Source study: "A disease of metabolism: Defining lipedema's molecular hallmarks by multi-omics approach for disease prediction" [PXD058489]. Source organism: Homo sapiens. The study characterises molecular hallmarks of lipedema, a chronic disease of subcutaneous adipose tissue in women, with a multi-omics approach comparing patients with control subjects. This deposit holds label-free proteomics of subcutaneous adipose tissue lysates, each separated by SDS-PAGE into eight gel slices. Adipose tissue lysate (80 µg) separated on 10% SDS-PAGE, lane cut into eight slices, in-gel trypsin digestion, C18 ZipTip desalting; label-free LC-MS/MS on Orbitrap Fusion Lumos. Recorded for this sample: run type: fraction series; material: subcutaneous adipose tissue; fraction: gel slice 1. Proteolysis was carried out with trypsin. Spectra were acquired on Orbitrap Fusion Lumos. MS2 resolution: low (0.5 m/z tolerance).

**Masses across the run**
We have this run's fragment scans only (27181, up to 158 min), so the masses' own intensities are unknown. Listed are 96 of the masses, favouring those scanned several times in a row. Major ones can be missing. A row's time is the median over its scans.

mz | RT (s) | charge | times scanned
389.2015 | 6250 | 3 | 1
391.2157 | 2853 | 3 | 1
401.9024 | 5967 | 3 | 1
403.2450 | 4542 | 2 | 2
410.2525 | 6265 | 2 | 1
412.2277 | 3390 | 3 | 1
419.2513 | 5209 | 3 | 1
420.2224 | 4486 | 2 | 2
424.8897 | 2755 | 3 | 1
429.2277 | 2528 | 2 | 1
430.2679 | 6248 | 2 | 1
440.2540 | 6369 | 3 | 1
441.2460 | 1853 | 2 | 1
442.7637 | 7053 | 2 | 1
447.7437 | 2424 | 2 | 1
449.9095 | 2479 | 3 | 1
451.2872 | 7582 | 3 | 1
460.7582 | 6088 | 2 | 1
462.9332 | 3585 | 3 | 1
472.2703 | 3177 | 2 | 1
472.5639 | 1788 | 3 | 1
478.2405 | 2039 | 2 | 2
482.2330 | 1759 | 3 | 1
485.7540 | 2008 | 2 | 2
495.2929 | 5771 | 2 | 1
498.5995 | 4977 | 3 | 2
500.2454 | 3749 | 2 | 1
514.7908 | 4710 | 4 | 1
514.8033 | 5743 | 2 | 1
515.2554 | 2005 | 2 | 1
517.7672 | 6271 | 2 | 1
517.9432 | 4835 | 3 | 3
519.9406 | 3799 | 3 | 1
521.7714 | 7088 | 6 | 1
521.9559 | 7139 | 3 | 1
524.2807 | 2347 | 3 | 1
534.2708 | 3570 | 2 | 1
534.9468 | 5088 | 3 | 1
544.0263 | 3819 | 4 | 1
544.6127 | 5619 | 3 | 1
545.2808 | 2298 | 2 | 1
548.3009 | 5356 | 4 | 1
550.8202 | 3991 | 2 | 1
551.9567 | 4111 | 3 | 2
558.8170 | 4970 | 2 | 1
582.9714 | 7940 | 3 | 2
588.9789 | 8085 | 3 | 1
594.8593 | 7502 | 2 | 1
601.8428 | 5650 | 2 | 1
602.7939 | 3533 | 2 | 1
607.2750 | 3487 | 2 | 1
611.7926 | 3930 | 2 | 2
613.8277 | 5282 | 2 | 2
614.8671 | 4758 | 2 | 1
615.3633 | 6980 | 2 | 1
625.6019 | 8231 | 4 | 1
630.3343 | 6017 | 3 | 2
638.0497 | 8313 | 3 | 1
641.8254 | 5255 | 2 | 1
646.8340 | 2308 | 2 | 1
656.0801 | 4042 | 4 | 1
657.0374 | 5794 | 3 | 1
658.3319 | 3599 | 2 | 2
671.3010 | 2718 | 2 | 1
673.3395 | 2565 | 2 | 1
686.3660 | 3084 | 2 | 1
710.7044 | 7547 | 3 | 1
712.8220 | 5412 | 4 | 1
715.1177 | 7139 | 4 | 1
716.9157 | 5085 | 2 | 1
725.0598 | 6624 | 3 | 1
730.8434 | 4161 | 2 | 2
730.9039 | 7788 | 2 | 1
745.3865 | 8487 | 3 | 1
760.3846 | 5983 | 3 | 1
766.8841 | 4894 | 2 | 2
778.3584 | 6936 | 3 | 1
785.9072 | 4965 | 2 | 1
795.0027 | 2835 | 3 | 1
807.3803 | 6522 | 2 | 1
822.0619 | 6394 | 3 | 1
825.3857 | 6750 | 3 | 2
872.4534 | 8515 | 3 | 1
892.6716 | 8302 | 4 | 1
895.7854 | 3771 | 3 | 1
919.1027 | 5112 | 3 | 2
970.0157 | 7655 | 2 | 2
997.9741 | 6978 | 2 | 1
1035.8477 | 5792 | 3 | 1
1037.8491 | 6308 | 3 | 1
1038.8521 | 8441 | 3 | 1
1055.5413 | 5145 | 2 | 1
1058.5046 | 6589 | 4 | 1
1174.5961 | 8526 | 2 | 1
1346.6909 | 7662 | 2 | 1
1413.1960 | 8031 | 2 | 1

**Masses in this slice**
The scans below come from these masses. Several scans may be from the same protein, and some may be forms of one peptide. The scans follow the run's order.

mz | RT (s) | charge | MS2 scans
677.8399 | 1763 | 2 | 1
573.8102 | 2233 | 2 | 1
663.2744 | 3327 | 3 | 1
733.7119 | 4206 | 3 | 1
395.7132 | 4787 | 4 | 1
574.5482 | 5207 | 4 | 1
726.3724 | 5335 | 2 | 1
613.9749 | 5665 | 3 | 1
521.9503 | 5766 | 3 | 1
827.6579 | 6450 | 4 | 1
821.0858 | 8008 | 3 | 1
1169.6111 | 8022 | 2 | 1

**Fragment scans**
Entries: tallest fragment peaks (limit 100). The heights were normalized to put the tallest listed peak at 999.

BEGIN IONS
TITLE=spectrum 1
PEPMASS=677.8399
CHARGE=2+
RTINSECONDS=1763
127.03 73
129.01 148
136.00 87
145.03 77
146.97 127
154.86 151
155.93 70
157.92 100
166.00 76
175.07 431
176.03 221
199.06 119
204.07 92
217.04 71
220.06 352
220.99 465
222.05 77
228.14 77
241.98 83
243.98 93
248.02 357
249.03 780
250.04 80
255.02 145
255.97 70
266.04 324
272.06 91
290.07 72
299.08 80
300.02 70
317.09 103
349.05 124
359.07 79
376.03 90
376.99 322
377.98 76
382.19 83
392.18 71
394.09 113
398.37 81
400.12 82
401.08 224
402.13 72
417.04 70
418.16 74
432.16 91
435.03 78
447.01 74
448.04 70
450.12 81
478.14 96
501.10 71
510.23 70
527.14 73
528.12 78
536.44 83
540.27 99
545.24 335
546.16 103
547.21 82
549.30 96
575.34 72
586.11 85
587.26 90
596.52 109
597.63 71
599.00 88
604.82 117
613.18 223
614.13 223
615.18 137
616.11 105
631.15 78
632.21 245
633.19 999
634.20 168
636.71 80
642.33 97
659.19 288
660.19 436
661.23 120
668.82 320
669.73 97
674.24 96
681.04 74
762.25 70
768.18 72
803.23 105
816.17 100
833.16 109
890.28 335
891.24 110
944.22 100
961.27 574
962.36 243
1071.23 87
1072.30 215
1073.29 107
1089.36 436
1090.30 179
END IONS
Fragment annotation: y1 +K (146.97), y3 +RE (432.16), y4 +I (545.24), y5 +E (674.24), y6 +E (803.23), y7 +S (890.28), y8 +A (961.27), y9 +Q (1089.36), b2 +QH (266.04), b3 +Q (394.09), b6 +ASE (681.04), y1-H2O (129.01), y4-H2O (527.14), y4-NH3 (528.12), b2-H2O (248.02), b2-NH3 (249.03), b3-H2O (376.03), b3-NH3 (376.99), b4-H2O (447.01), b10^2+ or y10-H2O^2+ (604.82), precursor-H2O^2+ (668.82), b3-NH3 isotope (377.98), y4 isotope (546.16), y7 isotope (891.24), y8 isotope (962.36), y9 isotope (1090.30)
Proposed peptide: QHQASEEIREK, probability 99%
Protein: Spectrin beta chain, erythrocytic (SPTB, P11277)

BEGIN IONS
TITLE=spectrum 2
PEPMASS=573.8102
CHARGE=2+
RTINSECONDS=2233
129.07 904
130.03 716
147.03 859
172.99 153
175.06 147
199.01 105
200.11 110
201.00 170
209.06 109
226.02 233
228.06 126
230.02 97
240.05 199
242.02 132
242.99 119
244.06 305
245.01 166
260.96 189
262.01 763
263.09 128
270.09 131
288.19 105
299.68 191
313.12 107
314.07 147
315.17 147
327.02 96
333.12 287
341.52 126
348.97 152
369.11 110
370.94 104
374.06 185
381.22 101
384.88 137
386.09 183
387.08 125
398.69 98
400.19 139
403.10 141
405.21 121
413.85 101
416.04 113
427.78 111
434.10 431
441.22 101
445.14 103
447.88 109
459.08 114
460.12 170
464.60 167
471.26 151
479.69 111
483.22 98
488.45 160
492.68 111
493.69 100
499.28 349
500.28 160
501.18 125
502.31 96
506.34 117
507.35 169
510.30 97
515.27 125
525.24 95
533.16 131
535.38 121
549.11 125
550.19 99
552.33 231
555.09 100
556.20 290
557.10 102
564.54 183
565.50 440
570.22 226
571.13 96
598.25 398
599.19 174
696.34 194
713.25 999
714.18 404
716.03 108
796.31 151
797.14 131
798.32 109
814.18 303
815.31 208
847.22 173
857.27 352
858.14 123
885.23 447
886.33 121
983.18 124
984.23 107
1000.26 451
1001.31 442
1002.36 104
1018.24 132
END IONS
Fragment annotation: y1 +K (147.03), y2 +D (262.01), y3 +A (333.12), y4 +T (434.10), y5 +D (549.11), y7^2+ +LV (381.22), y8^2+ +Q (445.14), b3 +RTQ (386.09), b4 +L (499.28), b5 +V (598.25), b6 +D (713.25), b7 +T (814.18), b8 +A (885.23), b9 +D (1000.26), y2-H2O (244.06), b2-H2O (240.05), b3-NH3 (369.11), b7-H2O (796.31), a2 (230.02), a1 or y1-H2O (129.07), precursor-NH3^2+ (565.50), b5 isotope (599.19), b6 isotope (714.18), b8 isotope (886.33)
Proposed peptide: RTQLVDTADK, probability 99%
Protein: Spectrin beta chain, erythrocytic (SPTB, P11277)

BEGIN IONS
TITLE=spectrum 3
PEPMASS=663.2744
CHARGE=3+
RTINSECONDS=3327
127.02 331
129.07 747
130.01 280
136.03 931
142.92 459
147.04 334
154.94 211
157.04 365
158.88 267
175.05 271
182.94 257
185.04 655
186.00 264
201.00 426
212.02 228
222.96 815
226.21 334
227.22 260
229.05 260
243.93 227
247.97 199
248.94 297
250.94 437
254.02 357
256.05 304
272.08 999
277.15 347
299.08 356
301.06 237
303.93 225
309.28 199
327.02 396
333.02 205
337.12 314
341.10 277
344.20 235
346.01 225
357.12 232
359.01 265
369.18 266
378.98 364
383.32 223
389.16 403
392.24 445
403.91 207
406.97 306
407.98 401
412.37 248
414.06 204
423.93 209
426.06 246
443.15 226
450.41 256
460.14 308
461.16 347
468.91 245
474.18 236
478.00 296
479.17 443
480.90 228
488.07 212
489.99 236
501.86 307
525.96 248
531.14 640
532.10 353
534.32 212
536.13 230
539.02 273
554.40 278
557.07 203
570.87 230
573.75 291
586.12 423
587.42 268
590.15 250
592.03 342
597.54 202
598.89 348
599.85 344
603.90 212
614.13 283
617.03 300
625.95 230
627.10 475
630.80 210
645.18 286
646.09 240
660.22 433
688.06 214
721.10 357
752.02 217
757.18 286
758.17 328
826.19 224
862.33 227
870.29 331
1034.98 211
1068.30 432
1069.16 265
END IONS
Fragment annotation: y1 +R (175.05), y11^2+ (603.90), b2 +[Acetyl]-M[Oxidation]M[Oxidation] (337.12), b8^2+ (478.00), y1-H2O (157.04), b13^2+ or y6 (721.10)
Proposed peptide: [Acetyl]-M[Oxidation]M[Oxidation]TDTQDGPSESSQIMR, probability 80%; alternatively [Acetyl]-MM[Oxidation]TDTQDGPSESSQIM[Oxidation]R, probability 5%; alternatively none of these, probability 15%
Protein: Isoform 3 of Otoferlin (OTOF, Q9HC10-3)

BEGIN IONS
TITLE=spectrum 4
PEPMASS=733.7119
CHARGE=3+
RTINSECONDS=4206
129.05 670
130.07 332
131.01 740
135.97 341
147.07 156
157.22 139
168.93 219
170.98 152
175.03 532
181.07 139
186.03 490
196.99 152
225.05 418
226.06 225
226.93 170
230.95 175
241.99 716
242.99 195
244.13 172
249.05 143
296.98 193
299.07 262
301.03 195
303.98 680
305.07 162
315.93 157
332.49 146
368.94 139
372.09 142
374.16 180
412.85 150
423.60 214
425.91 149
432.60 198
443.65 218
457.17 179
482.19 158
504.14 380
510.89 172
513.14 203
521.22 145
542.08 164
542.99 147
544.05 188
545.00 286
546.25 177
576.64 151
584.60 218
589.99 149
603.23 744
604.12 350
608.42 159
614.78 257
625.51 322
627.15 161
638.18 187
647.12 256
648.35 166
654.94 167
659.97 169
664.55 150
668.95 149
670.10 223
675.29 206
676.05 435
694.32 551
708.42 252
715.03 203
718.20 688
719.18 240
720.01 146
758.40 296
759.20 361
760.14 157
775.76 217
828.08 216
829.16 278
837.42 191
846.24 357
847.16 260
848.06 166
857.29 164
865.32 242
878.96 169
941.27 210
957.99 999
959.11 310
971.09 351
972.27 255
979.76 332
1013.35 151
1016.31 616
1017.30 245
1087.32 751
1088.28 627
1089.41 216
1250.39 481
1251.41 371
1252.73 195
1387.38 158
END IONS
Fragment annotation: y1 +R (175.03), y2 +E (303.98), y4 +AE (504.14), y5 +V (603.23), y6 +D (718.20), y7 +K (846.24), y7^2+ (423.60), y9 +GL (1016.31), y10 +A (1087.32), y10^2+ (544.05), y11 +Y (1250.39), y11^2+ (625.51), y12 +H (1387.38), y12^2+ (694.32), y14^2+ +DK[Carbamyl] (837.42), y17^2+ +GQV (979.76), b2 +LQ (241.99), b3 +G (299.07), Imm-Y (135.97), y5 isotope (604.12), y6 isotope (719.18), y9 isotope (1017.30), y10 isotope (1088.28), y11 isotope (1251.41)
Proposed peptide: LQGQVDK[Carbamyl]HYAGLKDVAEER, probability 85%; alternatively none of these, probability 15%
Protein: Spectrin beta chain, erythrocytic (SPTB, P11277)

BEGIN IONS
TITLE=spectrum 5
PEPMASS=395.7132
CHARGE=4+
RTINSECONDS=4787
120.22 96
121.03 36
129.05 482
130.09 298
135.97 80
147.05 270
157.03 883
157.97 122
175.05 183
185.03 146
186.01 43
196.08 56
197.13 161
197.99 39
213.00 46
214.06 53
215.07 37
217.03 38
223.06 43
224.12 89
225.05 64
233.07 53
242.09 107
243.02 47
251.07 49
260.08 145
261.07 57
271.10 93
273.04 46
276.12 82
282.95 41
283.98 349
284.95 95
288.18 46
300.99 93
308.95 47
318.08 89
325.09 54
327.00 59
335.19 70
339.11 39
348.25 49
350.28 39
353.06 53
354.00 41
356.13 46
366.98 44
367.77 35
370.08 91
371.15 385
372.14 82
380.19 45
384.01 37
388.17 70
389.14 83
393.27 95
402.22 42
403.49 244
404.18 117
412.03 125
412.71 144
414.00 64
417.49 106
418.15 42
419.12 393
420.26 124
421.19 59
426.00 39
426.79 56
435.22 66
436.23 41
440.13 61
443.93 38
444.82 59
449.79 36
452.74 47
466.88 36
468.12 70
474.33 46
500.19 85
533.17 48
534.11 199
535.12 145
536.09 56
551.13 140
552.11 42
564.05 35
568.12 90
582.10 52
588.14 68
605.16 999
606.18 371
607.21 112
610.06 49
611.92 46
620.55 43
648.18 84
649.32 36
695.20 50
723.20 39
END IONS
Fragment annotation: y1 +K (147.05), y2 +L (260.08), y3 +Q (388.17), y5 +LF (648.18), y6^2+ +H (393.27), y9^2+ +NM[Oxidation]Y (605.16), b2 +KL (242.09), b3 +E (371.15), y1-H2O (129.05), b2-H2O (224.12), b6-H2O^2+ (389.14), a2 (214.06), Imm-Y (135.97), b3 isotope (372.14), y5 isotope (649.32)
Proposed peptide: KLENM[Oxidation]YHLFQLK, probability 99%
Protein: Spectrin beta chain, erythrocytic (SPTB, P11277)

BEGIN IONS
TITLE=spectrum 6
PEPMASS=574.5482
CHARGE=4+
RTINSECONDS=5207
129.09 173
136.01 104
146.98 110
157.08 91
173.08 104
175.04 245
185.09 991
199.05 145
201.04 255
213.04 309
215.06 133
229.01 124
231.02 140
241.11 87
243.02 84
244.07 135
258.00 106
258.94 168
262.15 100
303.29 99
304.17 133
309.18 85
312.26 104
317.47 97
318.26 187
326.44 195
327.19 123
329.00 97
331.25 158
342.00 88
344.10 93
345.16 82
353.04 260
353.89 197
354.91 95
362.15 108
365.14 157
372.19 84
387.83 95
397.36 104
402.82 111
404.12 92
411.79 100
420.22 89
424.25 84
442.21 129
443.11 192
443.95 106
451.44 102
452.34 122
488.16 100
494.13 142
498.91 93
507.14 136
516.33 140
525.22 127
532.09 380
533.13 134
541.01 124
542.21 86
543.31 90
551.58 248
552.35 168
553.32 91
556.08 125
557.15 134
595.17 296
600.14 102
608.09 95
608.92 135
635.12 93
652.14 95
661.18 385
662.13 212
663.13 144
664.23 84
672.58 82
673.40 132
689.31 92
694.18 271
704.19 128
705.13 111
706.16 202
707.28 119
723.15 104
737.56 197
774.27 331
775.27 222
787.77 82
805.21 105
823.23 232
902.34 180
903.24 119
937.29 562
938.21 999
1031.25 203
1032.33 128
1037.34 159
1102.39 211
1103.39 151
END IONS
Fragment annotation: y1 +R (175.04), y3 +TK (404.12), y4 +Q (532.09), y5 +E (661.18), y6 +L (774.27), y7 +Q (902.34), y9 +AE (1102.39), y9^2+ (551.58), y10^2+ +L (608.09), b5 (652.14), b6 +A (723.15), b7^2+ +V (411.79), b5-NH3 (635.12), b6-NH3 (706.16), b7-NH3 (805.21), b16-H2O^2+ (937.29), y4 isotope (533.13), y5 isotope (662.13), b6-NH3 isotope (707.28), y7 isotope (903.24), y9 isotope (1103.39)
Proposed peptide: QK[Carbamyl]HSQAVEELAEQLEQTKR, probability 85%; alternatively none of these, probability 15%
Protein: Myosin-9 (MYH9, P35579)

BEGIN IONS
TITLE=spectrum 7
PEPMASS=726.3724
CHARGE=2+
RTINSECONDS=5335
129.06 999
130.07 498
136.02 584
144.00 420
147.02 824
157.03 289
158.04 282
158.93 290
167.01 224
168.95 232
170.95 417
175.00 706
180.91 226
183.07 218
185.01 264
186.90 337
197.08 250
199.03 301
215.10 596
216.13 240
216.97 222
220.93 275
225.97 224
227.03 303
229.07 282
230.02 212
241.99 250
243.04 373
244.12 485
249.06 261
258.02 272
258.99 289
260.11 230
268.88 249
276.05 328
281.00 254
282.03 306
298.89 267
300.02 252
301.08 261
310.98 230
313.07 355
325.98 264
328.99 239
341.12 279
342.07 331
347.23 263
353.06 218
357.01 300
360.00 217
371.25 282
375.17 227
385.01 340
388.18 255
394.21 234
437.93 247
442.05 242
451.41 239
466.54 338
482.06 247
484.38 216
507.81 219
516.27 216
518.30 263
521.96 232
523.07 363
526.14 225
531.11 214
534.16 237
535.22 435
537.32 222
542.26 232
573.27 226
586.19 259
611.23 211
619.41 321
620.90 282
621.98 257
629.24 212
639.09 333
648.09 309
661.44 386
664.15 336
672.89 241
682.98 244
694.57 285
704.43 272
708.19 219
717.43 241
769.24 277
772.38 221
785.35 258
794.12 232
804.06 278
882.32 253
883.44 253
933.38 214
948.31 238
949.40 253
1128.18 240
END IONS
Against scan 5, the neutral mass is about 128.09 Da lighter. Recurring here: scan 5's y1, y3 and y5. Shifted by that mass: that scan's b3 to 243.04 (b2 here).
Fragment annotation: y1 +K (147.02), y3 +QL (388.18), y4 +F (535.22), y5 +L (648.09), y6 +H (785.35), y7 +Y (948.31), b2 +LE (243.04), b3 +N (357.01), b6 +M[Oxidation]YH (804.06), y1-H2O (129.06), a2 (215.10), a3 (328.99), precursor-H2O^2+ (717.43), Imm-Y (136.02)
Proposed peptide: LENM[Oxidation]YHLFQLK, probability 99%
Protein: Spectrin beta chain, erythrocytic (SPTB, P11277)

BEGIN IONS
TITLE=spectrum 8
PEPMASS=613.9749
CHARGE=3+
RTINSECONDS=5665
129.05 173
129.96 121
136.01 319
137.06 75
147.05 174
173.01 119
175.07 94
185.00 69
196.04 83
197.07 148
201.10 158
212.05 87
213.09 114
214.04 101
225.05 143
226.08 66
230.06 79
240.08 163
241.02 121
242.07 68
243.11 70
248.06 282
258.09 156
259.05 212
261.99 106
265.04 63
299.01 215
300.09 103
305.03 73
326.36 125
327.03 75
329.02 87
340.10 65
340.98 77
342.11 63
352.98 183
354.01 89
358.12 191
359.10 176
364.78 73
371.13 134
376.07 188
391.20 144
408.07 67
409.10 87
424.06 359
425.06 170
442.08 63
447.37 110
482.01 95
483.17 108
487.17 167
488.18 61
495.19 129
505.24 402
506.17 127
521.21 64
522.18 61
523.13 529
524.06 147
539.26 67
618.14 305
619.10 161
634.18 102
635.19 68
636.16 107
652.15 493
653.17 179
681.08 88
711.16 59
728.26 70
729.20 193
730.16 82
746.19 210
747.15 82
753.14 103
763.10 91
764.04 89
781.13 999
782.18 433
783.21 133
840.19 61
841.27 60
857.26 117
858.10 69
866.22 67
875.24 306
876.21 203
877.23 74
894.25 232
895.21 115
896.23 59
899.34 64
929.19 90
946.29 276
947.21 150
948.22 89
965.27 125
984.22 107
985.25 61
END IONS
Fragment annotation: y1 +K (147.05), y2 +T (248.06), y3 +Q (376.07), y4 +E (505.24), y5 +L (618.14), y6 +Q (746.19), y7 +E (875.24), y8 +A (946.29), b3 +HSQ (352.98), b4 +A (424.06), b5 +V (523.13), b5^2+ (261.99), b6 +E (652.15), b7 +E (781.13), b7^2+ (391.20), b8 +L (894.25), b9 +A (965.27), b9^2+ (483.17), y2-H2O (230.06), y6-H2O (728.26), y6-NH3 (729.20), y7-H2O (857.26), y9-H2O^2+ (521.21), b6-H2O (634.18), y4 isotope (506.17), b5 isotope (524.06), y5 isotope (619.10), b6 isotope (653.17), y6-NH3 isotope (730.16), y6 isotope (747.15), b7 isotope (782.18), y7-H2O isotope (858.10), y7 isotope (876.21), b8 isotope (895.21), y8 isotope (947.21)
Proposed peptide: HSQAVEELAEQLEQTK, probability 99%
Protein: Myosin-9 (MYH9, P35579)

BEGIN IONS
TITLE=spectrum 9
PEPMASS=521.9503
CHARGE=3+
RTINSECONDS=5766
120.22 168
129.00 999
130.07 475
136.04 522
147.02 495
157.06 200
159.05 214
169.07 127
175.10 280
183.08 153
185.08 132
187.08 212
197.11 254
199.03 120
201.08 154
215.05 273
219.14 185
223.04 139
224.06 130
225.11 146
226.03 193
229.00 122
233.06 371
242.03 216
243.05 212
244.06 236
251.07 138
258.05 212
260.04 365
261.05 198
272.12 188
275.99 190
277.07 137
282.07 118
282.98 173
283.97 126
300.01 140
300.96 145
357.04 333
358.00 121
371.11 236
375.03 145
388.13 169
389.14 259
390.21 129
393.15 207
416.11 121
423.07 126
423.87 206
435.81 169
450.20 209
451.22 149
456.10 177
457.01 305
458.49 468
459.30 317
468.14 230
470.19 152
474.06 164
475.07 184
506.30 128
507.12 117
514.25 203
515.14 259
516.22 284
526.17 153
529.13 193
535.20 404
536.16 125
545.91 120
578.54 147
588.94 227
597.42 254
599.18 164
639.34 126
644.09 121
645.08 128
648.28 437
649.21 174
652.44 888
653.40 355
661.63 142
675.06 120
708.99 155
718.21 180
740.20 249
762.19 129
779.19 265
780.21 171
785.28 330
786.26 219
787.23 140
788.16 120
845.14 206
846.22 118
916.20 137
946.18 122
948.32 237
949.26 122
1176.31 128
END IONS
Compared with scan 5, the neutral mass is about 15.99 Da lighter. The peaks in common include that scan's b2, b3, y1, y2, y3, y5 and y6^2+. Moved by the same mass, divided by the ion's charge: scan 5's y9^2+ to 597.42.
Fragment annotation: y1 +K (147.02), y2 +L (260.04), y3 +Q (388.13), y4 +F (535.20), y5 +L (648.28), y6 +H (785.28), y6^2+ (393.15), y7 +Y (948.32), y9^2+ +NM (597.42), y10^2+ +E (661.63), y11^2+ +L (718.21), b2 +KL (242.03), b3 +E (371.11), b6 +NMY (779.19), b7 +H (916.20), b7^2+ (458.49), b8^2+ +L (515.14), b10^2+ +FQ (652.44), y1-H2O (129.00), b4-NH3 (468.14), b5-NH3 (599.18), Imm-Y (136.04), y4 isotope (536.16), y5 isotope (649.21), b6 isotope (780.21), y7 isotope (949.26)
Proposed peptide: KLENMYHLFQLK, probability 99%
Protein: Spectrin beta chain, erythrocytic (SPTB, P11277)

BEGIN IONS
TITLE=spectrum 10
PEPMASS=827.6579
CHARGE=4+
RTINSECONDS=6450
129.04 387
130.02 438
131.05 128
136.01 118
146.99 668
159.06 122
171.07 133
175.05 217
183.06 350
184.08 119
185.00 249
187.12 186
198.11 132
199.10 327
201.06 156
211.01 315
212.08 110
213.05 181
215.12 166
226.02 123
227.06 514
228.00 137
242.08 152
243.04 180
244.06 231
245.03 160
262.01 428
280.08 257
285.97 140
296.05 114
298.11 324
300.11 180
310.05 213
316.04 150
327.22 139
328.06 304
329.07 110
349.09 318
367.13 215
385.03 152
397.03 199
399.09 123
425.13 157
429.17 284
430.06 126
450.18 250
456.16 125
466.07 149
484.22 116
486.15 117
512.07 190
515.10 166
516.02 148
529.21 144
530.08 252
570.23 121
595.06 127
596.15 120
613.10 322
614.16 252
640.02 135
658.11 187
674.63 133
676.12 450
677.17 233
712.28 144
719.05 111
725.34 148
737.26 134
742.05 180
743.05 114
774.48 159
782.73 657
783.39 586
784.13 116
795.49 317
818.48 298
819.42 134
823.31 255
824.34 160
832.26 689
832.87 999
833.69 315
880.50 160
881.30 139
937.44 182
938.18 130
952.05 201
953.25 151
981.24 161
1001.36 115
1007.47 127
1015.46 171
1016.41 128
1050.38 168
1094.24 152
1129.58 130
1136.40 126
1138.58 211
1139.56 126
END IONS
Fragment annotation: y1 +Q (146.99), y2 +D (262.01), y3 +S (349.09), y4 +T (450.18), y6 +PE (676.12), b5 (515.10), b15^2+ (782.73), b16^2+ +V (832.87), b18^2+ +PL (937.44), b22^2+ (1138.58), y1-H2O (129.04), y2-H2O (244.06), b3-NH3 (296.05), b7-NH3 or b14^2+ (725.34), y6 isotope (677.17)
Proposed peptide: KSPSDVKPLPSPDTDVPLSSVEIENPETSDQ, probability 99%
Protein: Glycophorin-A (GYPA, P02724)

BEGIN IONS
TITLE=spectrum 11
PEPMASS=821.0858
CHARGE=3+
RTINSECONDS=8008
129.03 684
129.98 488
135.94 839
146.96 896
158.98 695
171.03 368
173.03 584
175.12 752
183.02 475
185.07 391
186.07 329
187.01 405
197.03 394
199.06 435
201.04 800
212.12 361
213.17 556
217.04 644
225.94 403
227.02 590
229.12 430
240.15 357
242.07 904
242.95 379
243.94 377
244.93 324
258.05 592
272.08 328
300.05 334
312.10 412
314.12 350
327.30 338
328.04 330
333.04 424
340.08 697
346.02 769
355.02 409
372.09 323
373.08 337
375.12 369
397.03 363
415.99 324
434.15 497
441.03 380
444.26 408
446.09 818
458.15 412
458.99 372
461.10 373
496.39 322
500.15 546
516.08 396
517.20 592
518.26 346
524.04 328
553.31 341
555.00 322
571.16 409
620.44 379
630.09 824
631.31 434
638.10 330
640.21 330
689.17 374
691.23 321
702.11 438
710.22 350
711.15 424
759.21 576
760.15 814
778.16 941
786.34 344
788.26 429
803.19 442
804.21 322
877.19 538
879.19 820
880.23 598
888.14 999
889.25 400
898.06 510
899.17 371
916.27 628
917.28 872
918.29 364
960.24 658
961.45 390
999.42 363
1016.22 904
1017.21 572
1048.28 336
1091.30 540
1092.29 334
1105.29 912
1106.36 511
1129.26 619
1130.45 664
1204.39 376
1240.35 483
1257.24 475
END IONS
Fragment annotation: -
Proposed peptide: none found

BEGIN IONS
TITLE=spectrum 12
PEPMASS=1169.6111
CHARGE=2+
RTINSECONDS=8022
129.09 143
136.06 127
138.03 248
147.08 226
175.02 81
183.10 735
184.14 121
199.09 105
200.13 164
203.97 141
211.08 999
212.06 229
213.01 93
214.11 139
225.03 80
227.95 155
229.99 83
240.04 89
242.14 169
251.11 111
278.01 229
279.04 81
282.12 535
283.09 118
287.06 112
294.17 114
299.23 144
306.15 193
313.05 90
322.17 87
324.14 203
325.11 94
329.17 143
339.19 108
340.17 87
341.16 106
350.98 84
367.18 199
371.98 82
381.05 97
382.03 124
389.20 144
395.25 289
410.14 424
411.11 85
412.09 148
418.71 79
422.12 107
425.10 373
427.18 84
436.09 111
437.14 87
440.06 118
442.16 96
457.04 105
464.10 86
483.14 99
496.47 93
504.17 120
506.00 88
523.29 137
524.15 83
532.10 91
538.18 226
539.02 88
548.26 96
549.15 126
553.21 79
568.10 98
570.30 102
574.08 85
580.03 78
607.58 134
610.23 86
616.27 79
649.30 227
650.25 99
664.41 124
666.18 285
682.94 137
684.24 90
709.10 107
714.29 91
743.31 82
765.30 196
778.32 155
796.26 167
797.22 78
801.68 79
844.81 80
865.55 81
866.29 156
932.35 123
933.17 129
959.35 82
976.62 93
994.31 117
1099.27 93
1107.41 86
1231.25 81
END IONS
Fragment annotation: y1 +K (147.08), y2 +M (278.01), y3 +F (425.10), y4 +L (538.18), y5 +Q (666.18), y6 +V (765.30), y7 +T (866.29), y8 +Q (994.31), y9 +L (1107.41), b2 +LP (211.08), b3 +L (324.14), b4 +A (395.25), b5 +Q (523.29), b6 +S (610.23), b8 +AD (796.26), b9 +Y (959.35), b3-H2O (306.15), b8-H2O (778.32), a2 (183.10), a4 (367.18), Imm-Y (136.06), y4 isotope (539.02), b8 isotope (797.22)
Proposed peptide: LPLAQSADYGTNLQTVQLFMK, probability 99%
Protein: Spectrin beta chain, erythrocytic (SPTB, P11277)

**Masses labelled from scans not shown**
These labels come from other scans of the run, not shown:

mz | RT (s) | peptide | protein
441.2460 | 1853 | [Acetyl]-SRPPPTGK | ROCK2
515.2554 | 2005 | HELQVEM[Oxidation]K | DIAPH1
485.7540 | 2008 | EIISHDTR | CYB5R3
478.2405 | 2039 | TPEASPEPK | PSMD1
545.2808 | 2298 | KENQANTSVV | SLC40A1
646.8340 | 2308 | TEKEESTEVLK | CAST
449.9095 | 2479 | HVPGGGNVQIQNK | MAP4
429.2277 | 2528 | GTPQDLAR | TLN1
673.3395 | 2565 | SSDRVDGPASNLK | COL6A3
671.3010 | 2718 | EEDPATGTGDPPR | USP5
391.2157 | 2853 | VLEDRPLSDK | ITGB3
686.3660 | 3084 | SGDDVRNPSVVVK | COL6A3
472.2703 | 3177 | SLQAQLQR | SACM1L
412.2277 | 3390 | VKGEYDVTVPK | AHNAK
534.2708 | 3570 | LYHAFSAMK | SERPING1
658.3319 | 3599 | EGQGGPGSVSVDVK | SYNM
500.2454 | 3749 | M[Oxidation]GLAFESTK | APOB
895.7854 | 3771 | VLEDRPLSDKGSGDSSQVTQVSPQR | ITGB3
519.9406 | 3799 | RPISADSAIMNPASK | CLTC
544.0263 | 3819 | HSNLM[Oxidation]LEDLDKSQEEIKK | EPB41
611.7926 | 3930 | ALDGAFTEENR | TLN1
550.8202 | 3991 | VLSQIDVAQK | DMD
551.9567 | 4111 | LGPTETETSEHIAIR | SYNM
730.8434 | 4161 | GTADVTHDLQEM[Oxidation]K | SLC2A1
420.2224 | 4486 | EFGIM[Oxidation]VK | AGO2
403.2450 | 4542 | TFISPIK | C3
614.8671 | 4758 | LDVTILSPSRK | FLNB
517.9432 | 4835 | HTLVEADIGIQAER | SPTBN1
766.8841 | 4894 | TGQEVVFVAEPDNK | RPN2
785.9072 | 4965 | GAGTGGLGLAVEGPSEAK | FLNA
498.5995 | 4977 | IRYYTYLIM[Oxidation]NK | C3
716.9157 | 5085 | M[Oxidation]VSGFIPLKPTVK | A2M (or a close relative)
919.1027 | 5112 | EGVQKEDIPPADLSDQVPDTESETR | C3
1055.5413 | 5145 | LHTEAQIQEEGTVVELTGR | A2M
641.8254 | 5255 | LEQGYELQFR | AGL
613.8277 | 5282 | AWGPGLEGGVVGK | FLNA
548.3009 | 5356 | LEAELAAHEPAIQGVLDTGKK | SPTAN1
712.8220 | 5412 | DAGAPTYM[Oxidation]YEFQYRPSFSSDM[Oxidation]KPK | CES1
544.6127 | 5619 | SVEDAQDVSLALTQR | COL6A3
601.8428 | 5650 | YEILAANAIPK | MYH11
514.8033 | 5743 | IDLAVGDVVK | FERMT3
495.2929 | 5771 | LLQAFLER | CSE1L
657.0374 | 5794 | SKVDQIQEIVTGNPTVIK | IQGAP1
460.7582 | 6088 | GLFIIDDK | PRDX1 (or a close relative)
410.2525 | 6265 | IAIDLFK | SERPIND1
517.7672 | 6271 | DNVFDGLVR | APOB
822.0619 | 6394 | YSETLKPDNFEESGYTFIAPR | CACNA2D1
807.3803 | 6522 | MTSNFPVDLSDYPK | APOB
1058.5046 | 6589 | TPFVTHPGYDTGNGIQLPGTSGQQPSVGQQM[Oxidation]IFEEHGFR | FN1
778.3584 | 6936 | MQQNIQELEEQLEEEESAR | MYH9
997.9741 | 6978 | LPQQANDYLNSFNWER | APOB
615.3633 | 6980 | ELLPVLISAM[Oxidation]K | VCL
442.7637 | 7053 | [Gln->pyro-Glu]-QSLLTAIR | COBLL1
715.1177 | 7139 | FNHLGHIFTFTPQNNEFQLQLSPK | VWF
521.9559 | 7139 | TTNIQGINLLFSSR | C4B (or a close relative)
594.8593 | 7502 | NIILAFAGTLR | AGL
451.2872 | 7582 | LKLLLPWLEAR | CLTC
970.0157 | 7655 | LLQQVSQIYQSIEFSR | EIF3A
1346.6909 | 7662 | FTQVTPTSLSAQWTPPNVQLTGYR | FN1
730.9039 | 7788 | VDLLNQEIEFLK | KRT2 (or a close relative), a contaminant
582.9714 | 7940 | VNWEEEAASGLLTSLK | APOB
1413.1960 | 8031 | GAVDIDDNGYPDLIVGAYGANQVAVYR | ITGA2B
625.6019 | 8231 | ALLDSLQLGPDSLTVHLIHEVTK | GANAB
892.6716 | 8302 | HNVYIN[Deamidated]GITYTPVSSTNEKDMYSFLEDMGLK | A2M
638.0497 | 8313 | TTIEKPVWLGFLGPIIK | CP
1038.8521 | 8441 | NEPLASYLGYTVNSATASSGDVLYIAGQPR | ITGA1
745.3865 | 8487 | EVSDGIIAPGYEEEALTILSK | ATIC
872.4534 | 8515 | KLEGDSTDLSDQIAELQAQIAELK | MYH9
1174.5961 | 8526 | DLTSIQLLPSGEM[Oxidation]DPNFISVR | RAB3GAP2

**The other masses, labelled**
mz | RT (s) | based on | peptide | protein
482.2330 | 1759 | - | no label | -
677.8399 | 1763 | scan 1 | QHQASEEIREK | SPTB
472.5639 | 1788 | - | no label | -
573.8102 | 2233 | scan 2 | RTQLVDTADK | SPTB
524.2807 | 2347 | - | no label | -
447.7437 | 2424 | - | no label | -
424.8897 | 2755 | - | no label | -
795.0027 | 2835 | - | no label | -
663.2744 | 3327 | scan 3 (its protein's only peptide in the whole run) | [Acetyl]-M[Oxidation]M[Oxidation]TDTQDGPSESSQIMR (site uncertain) | OTOF (rests on one peptide)
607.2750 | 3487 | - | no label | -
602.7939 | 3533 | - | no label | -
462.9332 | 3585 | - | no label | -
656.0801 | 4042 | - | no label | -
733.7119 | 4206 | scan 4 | LQGQVDK[Carbamyl]HYAGLKDVAEER | SPTB
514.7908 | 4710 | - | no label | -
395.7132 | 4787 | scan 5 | KLENM[Oxidation]YHLFQLK | SPTB
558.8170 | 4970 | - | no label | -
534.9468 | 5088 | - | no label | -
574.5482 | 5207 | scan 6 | QK[Carbamyl]HSQAVEELAEQLEQTKR | MYH9
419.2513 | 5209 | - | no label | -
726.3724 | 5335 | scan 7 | LENM[Oxidation]YHLFQLK | SPTB
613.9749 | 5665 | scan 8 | HSQAVEELAEQLEQTK | MYH9
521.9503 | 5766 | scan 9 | KLENMYHLFQLK | SPTB
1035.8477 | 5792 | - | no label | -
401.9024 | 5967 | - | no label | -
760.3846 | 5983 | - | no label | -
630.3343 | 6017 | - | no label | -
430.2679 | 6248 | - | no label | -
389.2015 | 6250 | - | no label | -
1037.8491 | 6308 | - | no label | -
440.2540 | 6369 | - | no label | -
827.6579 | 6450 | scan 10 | KSPSDVKPLPSPDTDVPLSSVEIENPETSDQ | GYPA
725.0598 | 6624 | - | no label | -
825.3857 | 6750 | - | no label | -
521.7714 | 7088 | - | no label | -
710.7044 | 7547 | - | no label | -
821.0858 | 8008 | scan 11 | no label | -
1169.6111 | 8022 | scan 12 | LPLAQSADYGTNLQTVQLFMK | SPTB
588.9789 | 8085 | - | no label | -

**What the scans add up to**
- Scans 1, 2, 4, 5, 7, 9 and 12: 6 peptides of Spectrin beta chain, erythrocytic (SPTB, P11277). These scans cover residues 1498-1518, 1664-1682, 1685-1696, 1896-1905 and 1973-1983 of its 2137 residues.
- Scans 6 and 8: 2 peptides of Myosin-9 (MYH9, P35579). These scans cover residues 1192-1210 of its 1960 residues.